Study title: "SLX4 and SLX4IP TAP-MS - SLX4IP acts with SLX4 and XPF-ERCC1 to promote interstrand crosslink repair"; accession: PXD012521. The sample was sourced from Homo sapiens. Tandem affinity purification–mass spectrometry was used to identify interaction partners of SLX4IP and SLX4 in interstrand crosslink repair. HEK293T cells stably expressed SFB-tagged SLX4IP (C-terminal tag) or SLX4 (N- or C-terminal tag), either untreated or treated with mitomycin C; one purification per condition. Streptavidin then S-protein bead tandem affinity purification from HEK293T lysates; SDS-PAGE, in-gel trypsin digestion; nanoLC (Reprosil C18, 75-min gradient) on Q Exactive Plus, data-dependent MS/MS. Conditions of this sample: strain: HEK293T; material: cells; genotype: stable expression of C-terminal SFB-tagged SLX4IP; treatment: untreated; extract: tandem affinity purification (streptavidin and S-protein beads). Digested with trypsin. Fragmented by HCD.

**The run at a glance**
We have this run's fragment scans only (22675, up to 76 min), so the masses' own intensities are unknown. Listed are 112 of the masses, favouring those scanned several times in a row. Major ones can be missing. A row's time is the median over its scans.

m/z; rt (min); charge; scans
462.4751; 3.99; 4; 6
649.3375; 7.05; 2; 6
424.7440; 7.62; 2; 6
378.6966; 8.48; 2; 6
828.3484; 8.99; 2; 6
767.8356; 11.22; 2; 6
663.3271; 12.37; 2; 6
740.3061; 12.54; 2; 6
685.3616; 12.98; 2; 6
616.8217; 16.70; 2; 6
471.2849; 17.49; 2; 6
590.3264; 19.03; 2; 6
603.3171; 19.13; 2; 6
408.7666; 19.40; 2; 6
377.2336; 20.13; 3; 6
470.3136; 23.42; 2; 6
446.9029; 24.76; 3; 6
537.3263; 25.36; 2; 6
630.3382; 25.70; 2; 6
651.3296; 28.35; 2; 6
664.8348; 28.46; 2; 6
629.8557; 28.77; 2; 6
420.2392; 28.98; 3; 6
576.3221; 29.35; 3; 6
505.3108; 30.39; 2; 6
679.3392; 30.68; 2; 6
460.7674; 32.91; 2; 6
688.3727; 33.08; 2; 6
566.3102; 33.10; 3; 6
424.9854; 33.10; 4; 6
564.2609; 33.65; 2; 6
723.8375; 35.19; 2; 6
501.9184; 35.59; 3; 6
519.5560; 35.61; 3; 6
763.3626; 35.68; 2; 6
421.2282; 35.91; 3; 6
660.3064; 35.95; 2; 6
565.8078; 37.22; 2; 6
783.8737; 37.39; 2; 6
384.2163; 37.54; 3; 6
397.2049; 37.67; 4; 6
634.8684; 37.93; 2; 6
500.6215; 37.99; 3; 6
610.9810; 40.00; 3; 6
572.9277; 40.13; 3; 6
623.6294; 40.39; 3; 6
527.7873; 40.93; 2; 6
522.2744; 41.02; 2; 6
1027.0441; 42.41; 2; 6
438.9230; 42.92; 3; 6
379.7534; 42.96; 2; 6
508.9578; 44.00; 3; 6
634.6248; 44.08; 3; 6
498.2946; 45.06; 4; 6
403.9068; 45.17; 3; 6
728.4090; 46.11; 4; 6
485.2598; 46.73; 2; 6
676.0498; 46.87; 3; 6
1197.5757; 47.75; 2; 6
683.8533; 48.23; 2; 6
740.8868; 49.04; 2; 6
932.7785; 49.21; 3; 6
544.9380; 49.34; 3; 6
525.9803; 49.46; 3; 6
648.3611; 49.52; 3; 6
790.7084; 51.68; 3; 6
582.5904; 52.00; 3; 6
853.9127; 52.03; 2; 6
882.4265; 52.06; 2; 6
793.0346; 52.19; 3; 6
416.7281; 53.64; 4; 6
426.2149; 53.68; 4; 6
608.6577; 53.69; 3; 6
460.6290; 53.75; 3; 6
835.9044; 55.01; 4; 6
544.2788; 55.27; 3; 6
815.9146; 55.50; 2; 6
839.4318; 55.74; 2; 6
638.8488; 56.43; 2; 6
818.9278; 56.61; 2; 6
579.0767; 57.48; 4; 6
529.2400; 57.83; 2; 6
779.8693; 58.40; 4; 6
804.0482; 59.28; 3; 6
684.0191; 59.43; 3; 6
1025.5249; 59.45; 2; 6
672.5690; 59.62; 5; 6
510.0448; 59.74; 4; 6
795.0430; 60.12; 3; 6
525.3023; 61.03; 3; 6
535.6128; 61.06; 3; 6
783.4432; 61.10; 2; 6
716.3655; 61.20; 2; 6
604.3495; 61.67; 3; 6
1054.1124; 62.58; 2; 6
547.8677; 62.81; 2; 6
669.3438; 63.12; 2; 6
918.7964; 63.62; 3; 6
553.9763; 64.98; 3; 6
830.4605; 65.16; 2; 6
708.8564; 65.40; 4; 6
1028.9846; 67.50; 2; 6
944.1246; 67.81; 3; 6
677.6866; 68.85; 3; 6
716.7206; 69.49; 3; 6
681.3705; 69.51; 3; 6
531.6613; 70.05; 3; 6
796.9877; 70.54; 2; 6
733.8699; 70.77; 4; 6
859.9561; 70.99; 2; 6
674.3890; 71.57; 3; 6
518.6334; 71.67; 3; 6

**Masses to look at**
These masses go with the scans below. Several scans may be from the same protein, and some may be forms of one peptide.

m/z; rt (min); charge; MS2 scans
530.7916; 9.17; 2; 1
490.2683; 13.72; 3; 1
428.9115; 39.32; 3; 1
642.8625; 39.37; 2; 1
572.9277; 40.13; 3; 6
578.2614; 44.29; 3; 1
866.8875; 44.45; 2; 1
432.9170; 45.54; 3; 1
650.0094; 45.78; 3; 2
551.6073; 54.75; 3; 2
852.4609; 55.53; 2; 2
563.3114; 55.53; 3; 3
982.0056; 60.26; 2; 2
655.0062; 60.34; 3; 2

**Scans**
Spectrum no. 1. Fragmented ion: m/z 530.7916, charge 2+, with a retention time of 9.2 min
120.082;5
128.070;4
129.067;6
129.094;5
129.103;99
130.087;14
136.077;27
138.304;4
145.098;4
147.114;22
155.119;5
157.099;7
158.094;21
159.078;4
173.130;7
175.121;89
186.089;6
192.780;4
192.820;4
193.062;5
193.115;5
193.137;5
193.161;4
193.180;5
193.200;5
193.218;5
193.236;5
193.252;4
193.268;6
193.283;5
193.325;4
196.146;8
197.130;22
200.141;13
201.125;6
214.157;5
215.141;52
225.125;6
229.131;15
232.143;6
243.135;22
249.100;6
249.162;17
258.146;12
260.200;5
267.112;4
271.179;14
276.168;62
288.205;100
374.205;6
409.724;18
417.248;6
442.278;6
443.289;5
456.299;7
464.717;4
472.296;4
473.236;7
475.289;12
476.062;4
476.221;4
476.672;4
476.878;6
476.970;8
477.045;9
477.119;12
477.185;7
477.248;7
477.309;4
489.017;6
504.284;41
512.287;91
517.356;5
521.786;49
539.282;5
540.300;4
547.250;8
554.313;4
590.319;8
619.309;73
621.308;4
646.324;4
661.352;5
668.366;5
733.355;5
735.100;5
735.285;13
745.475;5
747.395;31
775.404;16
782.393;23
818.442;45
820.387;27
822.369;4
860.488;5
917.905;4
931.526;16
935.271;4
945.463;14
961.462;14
Leading candidate: ELAKDSELR (confident, 99%)
Assignments: y1-NH3 = 158.094, y1 = 175.121, int(AK) = 200.141, a2 = 215.141, b2-H2O = 225.125, b2 = 243.135, y2-NH3 = 271.179, y2 = 288.205, y6 2+ = 374.205, y7 2+ = 409.724, y3 = 417.248, y4 = 504.284, p-H2O 2+ = 521.786, b5-H2O = 539.282, y5 = 619.309, y7 = 818.442, y8 = 931.526
Probably mixed in: VGENADSQIK, 2+, precursor 530.77. Ions: y1 = 147.114, b2 = 157.099, y2 = 260.200, y4 = 475.289, y5 = 590.319, y6 = 661.352, y7 = 775.404, y9 = 961.462

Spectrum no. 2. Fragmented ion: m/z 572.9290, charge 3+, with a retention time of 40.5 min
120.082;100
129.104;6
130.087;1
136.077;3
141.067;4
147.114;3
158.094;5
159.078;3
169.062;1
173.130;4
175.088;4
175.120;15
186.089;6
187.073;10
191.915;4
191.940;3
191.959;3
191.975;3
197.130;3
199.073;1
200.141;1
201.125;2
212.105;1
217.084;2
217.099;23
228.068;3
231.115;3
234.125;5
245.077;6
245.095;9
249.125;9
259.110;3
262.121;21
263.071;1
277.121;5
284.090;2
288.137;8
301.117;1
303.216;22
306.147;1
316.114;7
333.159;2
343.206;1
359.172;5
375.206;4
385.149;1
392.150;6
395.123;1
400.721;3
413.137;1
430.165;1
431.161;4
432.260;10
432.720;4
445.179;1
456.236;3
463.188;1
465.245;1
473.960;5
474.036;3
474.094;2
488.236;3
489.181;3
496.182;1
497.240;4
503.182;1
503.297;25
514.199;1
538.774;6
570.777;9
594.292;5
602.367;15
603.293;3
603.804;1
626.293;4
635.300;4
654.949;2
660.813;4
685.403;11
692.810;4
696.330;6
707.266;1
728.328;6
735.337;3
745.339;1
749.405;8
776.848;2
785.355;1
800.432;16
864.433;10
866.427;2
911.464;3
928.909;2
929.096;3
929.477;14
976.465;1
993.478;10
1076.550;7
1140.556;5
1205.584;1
Leading candidate: FNADEFEDM(ox)VAEKR (confident, 99%)
Assignments: imm. F = 120.082, y1-NH3 = 158.094, int(AD-CO) = 159.078, y1 = 175.120, int(NA) = 186.089, int(AD) = 187.073, int(DE-CO) = 217.084, a2 = 234.125, int(DE) = 245.077, b2-NH3 = 245.095, int(EF-CO) = 249.125, int(EF-H2O) = 259.110, b2 = 262.121, int(DM(ox)) = 263.071, int(EF) = 277.121, int(NAD) = 301.117, y2 = 303.216, int(ADE) = 316.114, b3 = 333.159, y6-CH4SO 2+ = 343.206, y6 2+ = 375.206, int(DEF) = 392.150, y7-CH4SO 2+ = 400.721, b4-NH3 = 431.161, y3 = 432.260, y7 2+ = 432.720, int(ADEF) = 463.188, y8-CH4SO 2+ = 465.245, y8-H2O 2+ = 488.236, y8 2+ = 497.240, y4 = 503.297, y9-CH4SO 2+ = 538.774, y9 2+ = 570.777, y5 = 602.367, y10-H2O 2+ = 626.293, y10 2+ = 635.300, y11-CH4SO 2+ = 660.813, y6-CH4SO = 685.403, y11 2+ = 692.810, y12-CH4SO 2+ = 696.330, b6-NH3 = 707.266, y12 2+ = 728.328, y6 = 749.405, y13-NH3 2+ = 776.848, y13 2+ = 785.355, y7-CH4SO = 800.432, y7 = 864.433, y8-CH4SO = 929.477, y8 = 993.478, y9-CH4SO = 1076.550, y9 = 1140.556, y10-CH4SO = 1205.584

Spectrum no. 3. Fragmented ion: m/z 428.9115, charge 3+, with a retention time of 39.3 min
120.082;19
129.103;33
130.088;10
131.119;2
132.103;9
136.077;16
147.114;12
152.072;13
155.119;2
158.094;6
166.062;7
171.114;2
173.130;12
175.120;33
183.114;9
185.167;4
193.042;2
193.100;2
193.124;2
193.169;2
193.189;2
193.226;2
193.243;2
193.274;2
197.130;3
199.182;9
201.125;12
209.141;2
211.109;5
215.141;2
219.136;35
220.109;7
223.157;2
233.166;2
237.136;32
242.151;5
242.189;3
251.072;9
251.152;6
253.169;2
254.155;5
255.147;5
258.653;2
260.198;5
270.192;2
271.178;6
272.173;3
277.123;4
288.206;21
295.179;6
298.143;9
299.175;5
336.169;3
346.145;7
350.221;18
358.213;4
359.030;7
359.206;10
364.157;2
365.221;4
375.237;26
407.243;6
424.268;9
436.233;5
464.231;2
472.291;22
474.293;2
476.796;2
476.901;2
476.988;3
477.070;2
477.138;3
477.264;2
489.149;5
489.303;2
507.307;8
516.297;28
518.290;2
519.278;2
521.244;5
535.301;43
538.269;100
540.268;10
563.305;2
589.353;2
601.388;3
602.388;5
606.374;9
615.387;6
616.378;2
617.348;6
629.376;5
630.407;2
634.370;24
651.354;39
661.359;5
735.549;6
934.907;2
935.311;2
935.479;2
Leading candidate: VHIGQVIM(diox)SIR (probable, 90%)
Assignments: y1-NH3 = 158.094, int(IG) = 171.114, int(SI-CO) = 173.130, y1 = 175.120, int(SI-H2O) = 183.114, int(SI) = 201.125, a2 = 209.141, int(HI-CO) = 223.157, b2 = 237.136, int(M(diox)S) = 251.072, int(HI) = 251.152, y2-H2O = 270.192, y2-NH3 = 271.178, int(IM(diox)) = 277.123, y2 = 288.206, int(IGQ) = 299.175, int(IM(diox)S-H2O) = 346.145, b3 = 350.221, y3-NH3 = 358.213, int(IM(diox)S) = 364.157, y3 = 375.237, b4 = 407.243, int(HIGQ) = 436.233, a5 = 507.307, y4-NH3 = 521.244, b5 = 535.301, y4 = 538.269, a6 = 606.374, b6-NH3 = 617.348, b6 = 634.370, y5 = 651.354

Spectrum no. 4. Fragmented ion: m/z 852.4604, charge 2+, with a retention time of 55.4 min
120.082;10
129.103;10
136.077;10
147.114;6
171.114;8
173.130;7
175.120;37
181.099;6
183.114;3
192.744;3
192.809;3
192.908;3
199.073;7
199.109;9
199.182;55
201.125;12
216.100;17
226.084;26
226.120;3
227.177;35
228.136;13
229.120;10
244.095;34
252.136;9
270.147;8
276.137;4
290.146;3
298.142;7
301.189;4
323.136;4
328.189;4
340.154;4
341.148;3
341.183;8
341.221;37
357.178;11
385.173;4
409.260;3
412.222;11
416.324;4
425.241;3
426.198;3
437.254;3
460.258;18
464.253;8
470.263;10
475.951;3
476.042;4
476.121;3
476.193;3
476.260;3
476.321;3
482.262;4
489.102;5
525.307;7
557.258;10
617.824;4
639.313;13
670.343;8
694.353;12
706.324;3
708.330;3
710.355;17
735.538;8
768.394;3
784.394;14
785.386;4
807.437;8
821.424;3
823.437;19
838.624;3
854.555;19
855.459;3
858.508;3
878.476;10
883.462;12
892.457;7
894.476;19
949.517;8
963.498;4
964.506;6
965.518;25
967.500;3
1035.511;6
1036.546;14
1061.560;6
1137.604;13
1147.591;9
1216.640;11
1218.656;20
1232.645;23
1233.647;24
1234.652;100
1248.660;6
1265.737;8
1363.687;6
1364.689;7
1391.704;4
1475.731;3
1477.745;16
Leading candidate: none found

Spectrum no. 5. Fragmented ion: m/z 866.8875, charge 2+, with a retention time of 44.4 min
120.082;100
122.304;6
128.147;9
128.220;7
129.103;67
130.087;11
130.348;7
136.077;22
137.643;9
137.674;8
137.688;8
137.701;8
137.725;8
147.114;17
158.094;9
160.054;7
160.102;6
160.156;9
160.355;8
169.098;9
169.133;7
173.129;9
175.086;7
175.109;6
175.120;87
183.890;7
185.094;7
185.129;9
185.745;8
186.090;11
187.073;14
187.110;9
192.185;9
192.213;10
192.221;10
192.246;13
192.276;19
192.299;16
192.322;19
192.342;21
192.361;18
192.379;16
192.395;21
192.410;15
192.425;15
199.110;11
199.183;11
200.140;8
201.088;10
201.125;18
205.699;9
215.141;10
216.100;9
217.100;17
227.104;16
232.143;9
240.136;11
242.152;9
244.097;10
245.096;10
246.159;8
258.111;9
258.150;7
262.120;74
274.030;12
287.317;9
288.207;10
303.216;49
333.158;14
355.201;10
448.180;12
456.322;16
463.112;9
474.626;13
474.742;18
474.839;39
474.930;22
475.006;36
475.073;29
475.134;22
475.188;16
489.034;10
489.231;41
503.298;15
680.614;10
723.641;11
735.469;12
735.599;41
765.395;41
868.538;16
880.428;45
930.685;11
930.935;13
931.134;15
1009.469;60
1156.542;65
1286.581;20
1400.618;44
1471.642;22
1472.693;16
Against scan 2, the neutral mass is about 16.00 Da heavier. Shared peaks include scan 2's b2, b3, y1, y2 and y4. Shifted by that mass: that scan's y6 to 765.395, y7 to 880.428, y8 to 1009.469, y9 to 1156.542.
Leading candidate: FNADEFEDM(diox)VAEKR (probable, 90%)
Assignments: imm. F = 120.082, y1-NH3 = 158.094, y1 = 175.120, b2-NH3 = 245.096, b2 = 262.120, y2 = 303.216, b3 = 333.158, b4 = 448.180, y4 = 503.298, y6 = 765.395, y7 = 880.428, y8 = 1009.469, y9 = 1156.542, y11 = 1400.618, y12 = 1471.642

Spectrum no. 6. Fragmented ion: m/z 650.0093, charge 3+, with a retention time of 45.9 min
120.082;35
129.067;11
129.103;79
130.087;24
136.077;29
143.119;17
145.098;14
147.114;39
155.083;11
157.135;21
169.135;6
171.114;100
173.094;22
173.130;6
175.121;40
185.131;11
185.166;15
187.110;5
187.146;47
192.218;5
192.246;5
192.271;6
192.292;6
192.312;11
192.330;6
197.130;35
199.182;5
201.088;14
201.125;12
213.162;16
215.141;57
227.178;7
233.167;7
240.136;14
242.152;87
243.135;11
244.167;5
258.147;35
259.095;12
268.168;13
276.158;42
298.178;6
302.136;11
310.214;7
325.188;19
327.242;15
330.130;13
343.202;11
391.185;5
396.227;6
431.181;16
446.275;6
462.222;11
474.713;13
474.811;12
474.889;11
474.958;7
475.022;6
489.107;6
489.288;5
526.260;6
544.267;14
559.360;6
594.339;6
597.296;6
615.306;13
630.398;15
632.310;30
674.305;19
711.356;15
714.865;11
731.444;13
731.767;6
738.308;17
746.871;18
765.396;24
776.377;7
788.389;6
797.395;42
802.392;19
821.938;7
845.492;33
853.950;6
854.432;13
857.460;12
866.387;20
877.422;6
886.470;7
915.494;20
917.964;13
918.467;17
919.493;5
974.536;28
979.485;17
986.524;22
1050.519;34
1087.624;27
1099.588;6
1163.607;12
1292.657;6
Leading candidate: LGALTAEEIALKM(ox)EADEK (confident, 99%)
Assignments: y1-H2O = 129.103, y1-NH3 = 130.087, a2 = 143.119, y1 = 147.114, b2 = 171.114, b3 = 242.152, y2-H2O = 258.147, y2 = 276.158, int(TAE) = 302.136, int(AEE) = 330.130, int(GALT) = 343.202, y3 = 391.185, int(TAEE) = 431.181, y4 = 462.222, y6-CH4SO = 674.305, y12 2+ = 711.356, y6 = 738.308, y13 2+ = 746.871, y14-CH4SO 2+ = 765.396, y14-H2O 2+ = 788.389, y14 2+ = 797.395, y17 2+ = 917.964, y17 2+ M+1 = 918.467, y8 = 979.485, y9-CH4SO = 986.524, y9 = 1050.519, y10 = 1163.607, y11 = 1292.657

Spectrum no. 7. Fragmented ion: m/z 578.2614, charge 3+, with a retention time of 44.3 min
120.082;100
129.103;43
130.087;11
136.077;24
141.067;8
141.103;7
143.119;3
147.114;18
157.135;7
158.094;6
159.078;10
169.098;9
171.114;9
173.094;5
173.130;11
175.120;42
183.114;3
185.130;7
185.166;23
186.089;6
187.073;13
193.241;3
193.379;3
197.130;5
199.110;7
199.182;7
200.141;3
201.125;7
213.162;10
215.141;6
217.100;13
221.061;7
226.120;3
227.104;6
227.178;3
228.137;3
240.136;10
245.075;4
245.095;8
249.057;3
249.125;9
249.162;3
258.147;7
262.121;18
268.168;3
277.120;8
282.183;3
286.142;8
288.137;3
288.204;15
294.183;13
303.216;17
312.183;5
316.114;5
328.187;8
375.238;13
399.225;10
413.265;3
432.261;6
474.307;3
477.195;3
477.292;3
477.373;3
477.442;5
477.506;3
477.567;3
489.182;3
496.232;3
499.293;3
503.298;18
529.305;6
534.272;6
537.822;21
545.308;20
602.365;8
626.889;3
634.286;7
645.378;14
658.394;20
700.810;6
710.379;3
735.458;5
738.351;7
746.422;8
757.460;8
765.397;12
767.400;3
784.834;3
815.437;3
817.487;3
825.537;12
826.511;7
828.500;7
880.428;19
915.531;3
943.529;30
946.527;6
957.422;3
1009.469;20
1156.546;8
The same neutral mass as scan 5, at another charge and at about the same time. Shared peaks include that scan's b2, y1, y2, y4, y6, y7, y8 and y9.
Leading candidate: FNADEFEDM(diox)VAEKR (probable, 90%)
Assignments: imm. F = 120.082, y1-NH3 = 158.094, y1 = 175.120, b2-NH3 = 245.095, b2 = 262.121, y2 = 303.216, int(ADE) = 316.114, y3 = 432.261, y8-H2O 2+ = 496.232, y4 = 503.298, y5 = 602.365, y10-H2O 2+ = 634.286, y11 2+ = 700.810, y6 = 765.397, y13-NH3 2+ = 784.834, y7 = 880.428, y8 = 1009.469, y9 = 1156.546

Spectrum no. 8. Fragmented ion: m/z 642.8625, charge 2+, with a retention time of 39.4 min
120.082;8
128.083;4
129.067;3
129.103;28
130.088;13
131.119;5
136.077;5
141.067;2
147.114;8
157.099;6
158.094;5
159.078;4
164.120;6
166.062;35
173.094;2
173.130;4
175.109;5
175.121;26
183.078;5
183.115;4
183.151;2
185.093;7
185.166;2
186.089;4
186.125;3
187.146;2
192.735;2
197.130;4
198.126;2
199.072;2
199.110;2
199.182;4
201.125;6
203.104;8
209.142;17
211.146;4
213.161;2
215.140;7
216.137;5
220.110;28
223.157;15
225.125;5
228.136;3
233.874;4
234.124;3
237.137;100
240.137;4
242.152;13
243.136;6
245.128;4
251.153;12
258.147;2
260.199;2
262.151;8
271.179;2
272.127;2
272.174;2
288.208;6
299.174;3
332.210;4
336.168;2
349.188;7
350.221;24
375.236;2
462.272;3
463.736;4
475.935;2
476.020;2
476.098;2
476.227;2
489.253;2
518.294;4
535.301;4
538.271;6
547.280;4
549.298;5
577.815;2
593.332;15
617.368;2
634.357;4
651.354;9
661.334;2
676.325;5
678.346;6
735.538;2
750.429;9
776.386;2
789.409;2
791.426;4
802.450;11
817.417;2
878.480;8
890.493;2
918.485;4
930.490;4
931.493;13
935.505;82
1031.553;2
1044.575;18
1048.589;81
Same neutral mass as scan 3, at another charge and at about the same time. The peaks in common include scan 3's b3, b5, b6, y1, y2, y3, y4 and y5.
Leading candidate: VHIGQVIM(diox)SIR (probable, 90%)
Assignments: y1-NH3 = 158.094, int(SI-CO) = 173.130, y1 = 175.121, int(SI-H2O) = 183.115, int(VI-CO) = 185.166, int(GQ) = 186.089, int(SI) = 201.125, a2 = 209.142, int(VI) = 213.161, int(HI-CO) = 223.157, int(QV) = 228.136, b2 = 237.137, int(HI) = 251.153, y2-NH3 = 271.179, y2 = 288.208, int(IGQ) = 299.174, b3-H2O = 332.210, b3 = 350.221, y3 = 375.236, b5 = 535.301, y4 = 538.271, b10-NH3 2+ = 547.280, y10 2+ = 593.332, b6 = 634.357, y5 = 651.354, y6 = 750.429, y7 = 878.480, y8-NH3 = 918.485, y8 = 935.505, y9-NH3 = 1031.553, y9 = 1048.589

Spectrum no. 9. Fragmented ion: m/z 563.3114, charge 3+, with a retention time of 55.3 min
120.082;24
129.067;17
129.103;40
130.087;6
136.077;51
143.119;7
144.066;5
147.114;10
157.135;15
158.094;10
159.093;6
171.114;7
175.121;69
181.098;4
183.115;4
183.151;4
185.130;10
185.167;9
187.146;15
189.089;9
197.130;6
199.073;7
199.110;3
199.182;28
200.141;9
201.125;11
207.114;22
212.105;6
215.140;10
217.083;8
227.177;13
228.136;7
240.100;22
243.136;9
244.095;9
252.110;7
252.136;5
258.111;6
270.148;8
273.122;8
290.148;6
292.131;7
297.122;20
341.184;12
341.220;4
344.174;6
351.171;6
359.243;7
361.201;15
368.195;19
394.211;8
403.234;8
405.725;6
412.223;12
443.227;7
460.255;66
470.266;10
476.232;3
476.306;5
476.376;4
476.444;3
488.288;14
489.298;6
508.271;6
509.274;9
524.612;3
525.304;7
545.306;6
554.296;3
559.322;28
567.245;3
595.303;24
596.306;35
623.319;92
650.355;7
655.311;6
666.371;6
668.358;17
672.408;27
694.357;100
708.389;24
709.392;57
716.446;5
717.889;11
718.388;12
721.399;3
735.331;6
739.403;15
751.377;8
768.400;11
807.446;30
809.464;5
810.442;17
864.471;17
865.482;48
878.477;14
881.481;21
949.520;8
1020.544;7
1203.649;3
Leading candidate: IINEPTAAAIAYGLDR (confident, 99%)
Assignments: imm. Y = 136.077, int(GL-CO) = 143.119, int(AI-CO) = 157.135, y1-NH3 = 158.094, int(GL) = 171.114, y1 = 175.121, int(PT-H2O) = 181.098, int(AI) = 185.130, int(PT) = 199.110, a2 = 199.182, int(IN-CO) = 200.141, b2 = 227.177, int(IN) = 228.136, int(NE) = 244.095, int(PTA-H2O) = 252.136, int(PTA) = 270.148, y2-NH3 = 273.122, y2 = 290.148, int(AYG) = 292.131, int(PTAA) = 341.184, b3 = 341.220, y3 = 403.234, int(PTAAA) = 412.223, y4-NH3 = 443.227, y4 = 460.255, b4 = 470.266, int(PTAAAI) = 525.304, y5 = 623.319, b6-H2O = 650.355, b6 = 668.358, y6 = 694.357, b7-H2O = 721.399, b7 = 739.403, y7 = 807.446, b8 = 810.442, y8 = 878.477, b9 = 881.481, y9 = 949.520, y10 = 1020.544

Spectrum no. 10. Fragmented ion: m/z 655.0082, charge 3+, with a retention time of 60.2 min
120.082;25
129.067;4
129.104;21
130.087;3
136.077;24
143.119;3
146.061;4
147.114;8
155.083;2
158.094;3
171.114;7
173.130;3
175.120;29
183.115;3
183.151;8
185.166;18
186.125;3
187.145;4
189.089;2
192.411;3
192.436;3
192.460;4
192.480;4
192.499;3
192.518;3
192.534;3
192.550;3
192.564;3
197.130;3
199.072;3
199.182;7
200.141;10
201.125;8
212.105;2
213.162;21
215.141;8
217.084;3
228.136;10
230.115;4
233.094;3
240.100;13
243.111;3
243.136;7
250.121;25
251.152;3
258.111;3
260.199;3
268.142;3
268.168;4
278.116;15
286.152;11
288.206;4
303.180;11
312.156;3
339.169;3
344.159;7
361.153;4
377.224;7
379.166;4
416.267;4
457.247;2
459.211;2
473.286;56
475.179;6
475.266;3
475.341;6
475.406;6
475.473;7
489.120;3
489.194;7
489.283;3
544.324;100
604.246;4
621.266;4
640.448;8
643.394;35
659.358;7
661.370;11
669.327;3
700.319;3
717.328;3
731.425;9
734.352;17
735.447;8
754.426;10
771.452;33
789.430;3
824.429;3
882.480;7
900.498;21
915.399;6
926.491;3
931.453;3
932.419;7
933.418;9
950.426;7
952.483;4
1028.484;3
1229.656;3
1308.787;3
Leading candidate: NYTQNIDTLEQVAGIQR (confident, 99%)
Assignments: int(AG) = 129.067, imm. Y = 136.077, int(VA-CO) = 143.119, y1-NH3 = 158.094, int(VA) = 171.114, y1 = 175.120, int(TL-CO) = 187.145, int(DT-CO) = 189.089, int(TL-H2O) = 197.130, int(DT-H2O) = 199.072, int(NI-CO) = 200.141, int(TQ-H2O) = 212.105, int(TL) = 215.141, int(DT) = 217.084, int(NI) = 228.136, int(TQ) = 230.115, int(EQ-H2O) = 240.100, int(QN) = 243.111, int(LE) = 243.136, a2 = 250.121, int(EQ) = 258.111, b2 = 278.116, y2-NH3 = 286.152, y2 = 303.180, int(TQN) = 344.159, b3-H2O = 361.153, b3 = 379.166, y3 = 416.267, int(TQNI) = 457.247, int(DTLE) = 459.211, y4 = 473.286, y5 = 544.324, b5-NH3 = 604.246, b5 = 621.266, y6 = 643.394, b6-NH3 = 717.328, b6 = 734.352, y7-NH3 = 754.426, y7 = 771.452, y8-H2O = 882.480, y8 = 900.498, b8-H2O = 932.419, b8 = 950.426, y11 = 1229.656

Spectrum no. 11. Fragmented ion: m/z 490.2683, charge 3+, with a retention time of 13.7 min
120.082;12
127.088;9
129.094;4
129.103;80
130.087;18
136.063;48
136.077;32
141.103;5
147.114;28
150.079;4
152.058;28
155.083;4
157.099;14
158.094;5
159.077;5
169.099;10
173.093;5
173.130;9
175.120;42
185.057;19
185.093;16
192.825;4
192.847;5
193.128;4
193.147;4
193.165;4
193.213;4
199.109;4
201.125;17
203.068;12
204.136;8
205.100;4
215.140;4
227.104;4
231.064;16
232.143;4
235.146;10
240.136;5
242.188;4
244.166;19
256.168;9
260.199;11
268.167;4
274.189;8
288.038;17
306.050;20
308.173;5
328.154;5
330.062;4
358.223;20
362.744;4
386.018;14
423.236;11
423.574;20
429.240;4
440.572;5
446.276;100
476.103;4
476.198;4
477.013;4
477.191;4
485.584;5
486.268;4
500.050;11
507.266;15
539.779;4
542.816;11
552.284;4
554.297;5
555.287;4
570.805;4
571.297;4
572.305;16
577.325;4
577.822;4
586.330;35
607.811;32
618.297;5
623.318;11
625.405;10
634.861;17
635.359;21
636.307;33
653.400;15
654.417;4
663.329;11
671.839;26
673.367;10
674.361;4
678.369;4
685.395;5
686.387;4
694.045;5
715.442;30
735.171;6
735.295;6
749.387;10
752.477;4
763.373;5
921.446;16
Leading candidate: (ac)-ASPSLERPEKGAGK (probable, 90%)
Assignments: y1-H2O = 129.103, y1-NH3 = 130.087, y1 = 147.114, a2 = 173.093, y2 = 204.136, y12 3+ = 423.574, y9 2+ = 486.268, y10 2+ = 542.816, y6-NH3 = 572.305, y11-H2O 2+ = 577.325, y11-NH3 2+ = 577.822, y11 2+ = 586.330, y12 2+ = 634.861, y12 2+ M+1 = 635.359, y13 2+ = 678.369, y7 = 686.387

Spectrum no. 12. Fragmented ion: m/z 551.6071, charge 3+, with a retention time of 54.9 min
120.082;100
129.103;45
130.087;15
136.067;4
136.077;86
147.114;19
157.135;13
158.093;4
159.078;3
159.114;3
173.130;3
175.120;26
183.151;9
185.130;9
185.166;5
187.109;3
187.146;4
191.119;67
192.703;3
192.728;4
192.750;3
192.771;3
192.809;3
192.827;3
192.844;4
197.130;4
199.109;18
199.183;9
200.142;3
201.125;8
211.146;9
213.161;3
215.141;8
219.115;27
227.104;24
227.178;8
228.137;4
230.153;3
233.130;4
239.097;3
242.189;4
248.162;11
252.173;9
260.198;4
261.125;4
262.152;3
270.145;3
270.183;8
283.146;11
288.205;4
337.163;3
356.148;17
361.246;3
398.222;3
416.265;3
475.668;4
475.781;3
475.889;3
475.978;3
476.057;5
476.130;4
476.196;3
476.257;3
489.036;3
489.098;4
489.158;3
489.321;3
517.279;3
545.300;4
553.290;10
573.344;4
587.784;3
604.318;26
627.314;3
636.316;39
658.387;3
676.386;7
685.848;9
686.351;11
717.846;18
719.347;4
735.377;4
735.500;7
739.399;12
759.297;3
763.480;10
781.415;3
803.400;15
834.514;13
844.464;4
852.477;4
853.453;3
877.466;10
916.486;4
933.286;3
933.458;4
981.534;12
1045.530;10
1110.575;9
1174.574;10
Leading candidate: AFYPEEISSM(ox)VLTK and a sodium ion in place of a proton (+21.982 Da), position not fixed by the fragments (probable, 90%)
Assignments: imm. F = 120.082, y1-H2O = 129.103, y1-NH3 = 130.087, imm. Y = 136.077, y1 = 147.114, int(IS-CO) = 173.130, int(VL-CO) = 185.166, int(LT-CO) = 187.146, a2 = 191.119, int(LT-H2O) = 197.130, int(PE-CO) = 199.109, int(IS) = 201.125, int(VL) = 213.161, int(LT) = 215.141, b2 = 219.115, int(PE) = 227.104, y2-H2O = 230.153, int(YP-CO) = 233.130, y2 = 248.162, int(YP) = 261.125, y3 = 361.246, y10 2+ = 587.784, y11-CH4SO 2+ = 604.318, y11-H2O 2+ = 627.314, y11 2+ = 636.316, y12-CH4SO 2+ = 685.848, y12-CH4SO 2+ M+1 = 686.351, y12 2+ = 717.846, b6 = 759.297, y7 = 781.415, y8-NH3 = 877.466, y9-CH4SO = 981.534, y9 = 1045.530, y10-CH4SO = 1110.575, y10 = 1174.574

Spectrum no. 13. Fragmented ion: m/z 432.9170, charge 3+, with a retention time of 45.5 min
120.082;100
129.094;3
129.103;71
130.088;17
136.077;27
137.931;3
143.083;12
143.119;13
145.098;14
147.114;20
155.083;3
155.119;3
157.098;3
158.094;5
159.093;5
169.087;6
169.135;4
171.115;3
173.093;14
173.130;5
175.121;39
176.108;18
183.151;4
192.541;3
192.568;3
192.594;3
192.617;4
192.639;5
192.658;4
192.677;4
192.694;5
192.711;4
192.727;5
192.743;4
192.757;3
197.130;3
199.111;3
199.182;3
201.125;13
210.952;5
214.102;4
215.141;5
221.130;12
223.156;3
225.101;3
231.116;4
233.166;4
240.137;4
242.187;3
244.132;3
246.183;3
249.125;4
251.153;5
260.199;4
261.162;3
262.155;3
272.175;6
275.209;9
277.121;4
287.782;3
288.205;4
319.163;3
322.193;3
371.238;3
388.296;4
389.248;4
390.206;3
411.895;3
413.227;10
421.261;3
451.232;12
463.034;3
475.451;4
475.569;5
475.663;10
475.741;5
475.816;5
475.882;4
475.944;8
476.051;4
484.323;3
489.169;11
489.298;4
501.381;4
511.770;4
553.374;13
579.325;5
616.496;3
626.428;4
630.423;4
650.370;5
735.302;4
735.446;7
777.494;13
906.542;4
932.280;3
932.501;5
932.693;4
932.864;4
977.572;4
Leading candidate: FTAAEFEILKK (confident, 99%)
Assignments: imm. F = 120.082, y1-H2O = 129.103, y1-NH3 = 130.088, y1 = 147.114, a2 = 221.130, b2-H2O = 231.116, int(TAA) = 244.132, b2 = 249.125, y2 = 275.209, y3 = 388.296, y6 2+ = 389.248, int(FEI) = 390.206, y8 2+ = 489.298, y4 = 501.381, y5 = 630.423, y6 = 777.494, y7 = 906.542, y8 = 977.572

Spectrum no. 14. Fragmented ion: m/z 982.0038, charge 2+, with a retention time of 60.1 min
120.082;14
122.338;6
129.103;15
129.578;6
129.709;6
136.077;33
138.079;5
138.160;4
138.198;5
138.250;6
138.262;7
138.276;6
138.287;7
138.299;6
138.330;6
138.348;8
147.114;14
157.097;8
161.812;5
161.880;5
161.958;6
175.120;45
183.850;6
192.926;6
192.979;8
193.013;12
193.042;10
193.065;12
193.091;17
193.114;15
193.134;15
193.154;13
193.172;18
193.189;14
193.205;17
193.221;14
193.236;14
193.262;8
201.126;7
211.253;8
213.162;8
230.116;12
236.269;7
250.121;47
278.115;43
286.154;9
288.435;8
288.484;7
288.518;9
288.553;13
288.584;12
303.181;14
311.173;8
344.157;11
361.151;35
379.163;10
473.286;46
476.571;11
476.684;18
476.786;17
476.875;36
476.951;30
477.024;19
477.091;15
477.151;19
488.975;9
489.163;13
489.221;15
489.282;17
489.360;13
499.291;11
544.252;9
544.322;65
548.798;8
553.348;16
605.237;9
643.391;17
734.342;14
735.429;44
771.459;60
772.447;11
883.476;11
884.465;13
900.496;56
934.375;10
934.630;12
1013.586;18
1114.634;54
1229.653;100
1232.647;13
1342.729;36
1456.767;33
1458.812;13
Same neutral mass as scan 10, in a different charge state and at about the same time. Shared peaks include scan 10's y1, y2, y4, y5, y6, y7, y8 and y11.
Leading candidate: NYTQNIDTLEQVAGIQR (confident, 99%)
Assignments: imm. Y = 136.077, y1 = 175.120, int(TQ) = 230.116, a2 = 250.121, b2 = 278.115, y2-NH3 = 286.154, y2 = 303.181, int(TQN) = 344.157, b3-H2O = 361.151, b3 = 379.163, y4 = 473.286, y5 = 544.322, y6 = 643.391, b6 = 734.342, y7 = 771.459, y8-NH3 = 883.476, y8 = 900.496, y9 = 1013.586, y10 = 1114.634, y11 = 1229.653, y12 = 1342.729, y13 = 1456.767

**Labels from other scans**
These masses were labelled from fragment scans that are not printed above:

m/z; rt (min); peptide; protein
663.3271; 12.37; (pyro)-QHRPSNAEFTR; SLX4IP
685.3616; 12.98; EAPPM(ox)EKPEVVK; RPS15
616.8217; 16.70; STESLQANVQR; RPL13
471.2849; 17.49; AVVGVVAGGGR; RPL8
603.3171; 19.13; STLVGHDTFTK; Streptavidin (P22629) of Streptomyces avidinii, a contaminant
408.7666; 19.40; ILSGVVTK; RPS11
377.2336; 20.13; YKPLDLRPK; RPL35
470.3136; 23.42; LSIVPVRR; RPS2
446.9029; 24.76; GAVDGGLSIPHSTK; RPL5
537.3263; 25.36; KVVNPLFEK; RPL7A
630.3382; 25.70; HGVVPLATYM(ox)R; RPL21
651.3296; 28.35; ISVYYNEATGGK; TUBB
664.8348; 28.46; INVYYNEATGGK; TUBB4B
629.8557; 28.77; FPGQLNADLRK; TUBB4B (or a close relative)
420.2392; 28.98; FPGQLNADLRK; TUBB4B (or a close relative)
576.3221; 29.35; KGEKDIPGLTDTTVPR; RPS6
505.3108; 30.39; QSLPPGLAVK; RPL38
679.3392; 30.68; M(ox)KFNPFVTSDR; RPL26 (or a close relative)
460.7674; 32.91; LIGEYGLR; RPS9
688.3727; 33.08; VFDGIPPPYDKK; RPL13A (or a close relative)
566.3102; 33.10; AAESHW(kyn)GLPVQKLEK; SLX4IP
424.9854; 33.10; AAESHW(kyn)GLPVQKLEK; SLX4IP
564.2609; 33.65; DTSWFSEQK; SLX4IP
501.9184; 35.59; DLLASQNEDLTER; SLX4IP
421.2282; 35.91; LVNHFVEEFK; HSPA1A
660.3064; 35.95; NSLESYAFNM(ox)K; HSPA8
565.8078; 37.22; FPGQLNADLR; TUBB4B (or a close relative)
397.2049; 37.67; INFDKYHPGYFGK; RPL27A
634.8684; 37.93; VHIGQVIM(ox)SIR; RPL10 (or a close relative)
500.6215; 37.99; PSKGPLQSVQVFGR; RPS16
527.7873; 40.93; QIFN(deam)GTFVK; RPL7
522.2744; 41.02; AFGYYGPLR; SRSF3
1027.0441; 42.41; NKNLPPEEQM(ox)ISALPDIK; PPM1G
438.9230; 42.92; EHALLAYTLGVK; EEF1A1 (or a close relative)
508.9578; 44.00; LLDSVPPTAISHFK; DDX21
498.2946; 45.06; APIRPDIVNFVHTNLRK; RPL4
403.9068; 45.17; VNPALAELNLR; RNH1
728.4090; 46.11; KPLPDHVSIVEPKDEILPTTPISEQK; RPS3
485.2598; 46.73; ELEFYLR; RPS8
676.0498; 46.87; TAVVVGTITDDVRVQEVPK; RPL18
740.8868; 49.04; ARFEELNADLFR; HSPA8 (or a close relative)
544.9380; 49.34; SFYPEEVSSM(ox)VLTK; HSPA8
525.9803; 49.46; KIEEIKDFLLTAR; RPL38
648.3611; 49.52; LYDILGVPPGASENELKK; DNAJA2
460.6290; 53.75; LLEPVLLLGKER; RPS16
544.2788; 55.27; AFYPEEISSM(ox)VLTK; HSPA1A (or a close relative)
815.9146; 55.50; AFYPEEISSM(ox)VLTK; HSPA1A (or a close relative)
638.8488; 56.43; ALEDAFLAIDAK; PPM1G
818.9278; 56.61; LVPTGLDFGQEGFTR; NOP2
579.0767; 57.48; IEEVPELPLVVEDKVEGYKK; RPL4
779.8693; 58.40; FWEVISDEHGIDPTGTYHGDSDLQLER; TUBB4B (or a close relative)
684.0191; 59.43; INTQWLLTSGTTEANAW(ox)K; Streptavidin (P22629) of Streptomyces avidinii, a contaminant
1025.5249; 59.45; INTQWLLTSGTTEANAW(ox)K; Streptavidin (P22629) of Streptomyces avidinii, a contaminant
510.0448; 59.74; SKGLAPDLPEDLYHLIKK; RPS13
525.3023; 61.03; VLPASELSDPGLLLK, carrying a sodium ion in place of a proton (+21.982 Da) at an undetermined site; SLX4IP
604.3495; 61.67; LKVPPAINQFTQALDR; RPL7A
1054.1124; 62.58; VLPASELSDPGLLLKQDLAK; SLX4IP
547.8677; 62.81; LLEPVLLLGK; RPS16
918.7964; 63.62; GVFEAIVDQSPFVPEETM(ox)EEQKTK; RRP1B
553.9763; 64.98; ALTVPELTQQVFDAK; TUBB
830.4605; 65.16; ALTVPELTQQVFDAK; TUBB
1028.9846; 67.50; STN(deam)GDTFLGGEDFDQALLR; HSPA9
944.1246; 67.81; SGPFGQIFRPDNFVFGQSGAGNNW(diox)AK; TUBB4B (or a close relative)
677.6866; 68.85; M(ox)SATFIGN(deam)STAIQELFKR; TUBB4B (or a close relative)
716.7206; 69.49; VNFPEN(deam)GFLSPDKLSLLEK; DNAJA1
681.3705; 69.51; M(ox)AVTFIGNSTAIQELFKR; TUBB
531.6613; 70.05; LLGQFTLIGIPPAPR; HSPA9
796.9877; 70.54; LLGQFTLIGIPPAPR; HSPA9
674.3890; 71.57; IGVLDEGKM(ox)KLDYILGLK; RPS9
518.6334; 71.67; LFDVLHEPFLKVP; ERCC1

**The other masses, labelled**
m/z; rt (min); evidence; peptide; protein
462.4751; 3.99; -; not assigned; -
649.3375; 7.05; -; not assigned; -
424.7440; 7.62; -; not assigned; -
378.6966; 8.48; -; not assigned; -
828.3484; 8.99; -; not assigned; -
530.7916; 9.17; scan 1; ELAKDSELR; KRR1
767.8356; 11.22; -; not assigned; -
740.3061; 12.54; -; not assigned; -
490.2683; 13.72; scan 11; (ac)-ASPSLERPEKGAGK; KRR1
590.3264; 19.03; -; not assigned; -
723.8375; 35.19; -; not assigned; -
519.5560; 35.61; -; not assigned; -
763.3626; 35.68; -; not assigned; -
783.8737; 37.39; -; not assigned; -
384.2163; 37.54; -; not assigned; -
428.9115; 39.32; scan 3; VHIGQVIM(diox)SIR; RPL10 (or a close relative)
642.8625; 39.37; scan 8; VHIGQVIM(diox)SIR; RPL10 (or a close relative)
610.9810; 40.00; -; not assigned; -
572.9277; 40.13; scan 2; FNADEFEDM(ox)VAEKR; RPL10
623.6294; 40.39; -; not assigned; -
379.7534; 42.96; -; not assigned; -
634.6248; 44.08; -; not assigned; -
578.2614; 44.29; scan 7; FNADEFEDM(diox)VAEKR; RPL10
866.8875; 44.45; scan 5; FNADEFEDM(diox)VAEKR; RPL10
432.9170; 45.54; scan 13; FTAAEFEILKK; IFT52
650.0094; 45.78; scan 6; LGALTAEEIALKM(ox)EADEK; KRR1
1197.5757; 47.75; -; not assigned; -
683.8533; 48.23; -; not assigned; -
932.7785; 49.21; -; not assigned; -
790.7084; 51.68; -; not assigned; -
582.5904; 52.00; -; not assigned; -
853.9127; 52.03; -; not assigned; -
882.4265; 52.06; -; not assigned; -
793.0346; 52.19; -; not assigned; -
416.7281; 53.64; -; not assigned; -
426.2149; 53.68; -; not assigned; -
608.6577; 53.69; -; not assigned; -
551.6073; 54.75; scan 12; AFYPEEISSM(ox)VLTK and a sodium ion in place of a proton (+21.982 Da), position not fixed by the fragments; HSPA1A (or a close relative)
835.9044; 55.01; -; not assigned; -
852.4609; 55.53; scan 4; not assigned; -
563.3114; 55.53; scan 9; IINEPTAAAIAYGLDR; HSPA1A (or a close relative)
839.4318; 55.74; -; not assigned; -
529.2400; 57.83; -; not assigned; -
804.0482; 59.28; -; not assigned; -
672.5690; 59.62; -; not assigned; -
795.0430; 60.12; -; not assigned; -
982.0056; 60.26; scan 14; NYTQNIDTLEQVAGIQR; SIRT1
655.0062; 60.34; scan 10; NYTQNIDTLEQVAGIQR; SIRT1
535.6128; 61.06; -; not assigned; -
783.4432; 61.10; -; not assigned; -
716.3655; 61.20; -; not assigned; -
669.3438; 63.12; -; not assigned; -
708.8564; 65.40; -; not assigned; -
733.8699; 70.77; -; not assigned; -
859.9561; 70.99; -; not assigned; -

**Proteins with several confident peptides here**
- Scans 1, 6 and 11: 3 peptides of KRR1 small subunit processome component homolog (KRR1, Q13601). These scans cover residues 2-15, 227-235 and 358-375 of its 381 residues.
- Scans 2, 3, 5, 7 and 8: 2 peptides of Large ribosomal subunit protein uL16 (RPL10, P27635). These scans cover residues 129-139 and 176-189 of its 214 residues. 1 of the peptides could also come from a close relative.
- Scans 9 and 12: 2 peptides of Heat shock 70 kDa protein 1A (HSPA1A, P0DMV8). These scans cover residues 113-126 and 172-187 of its 641 residues. Each could also come from a close relative.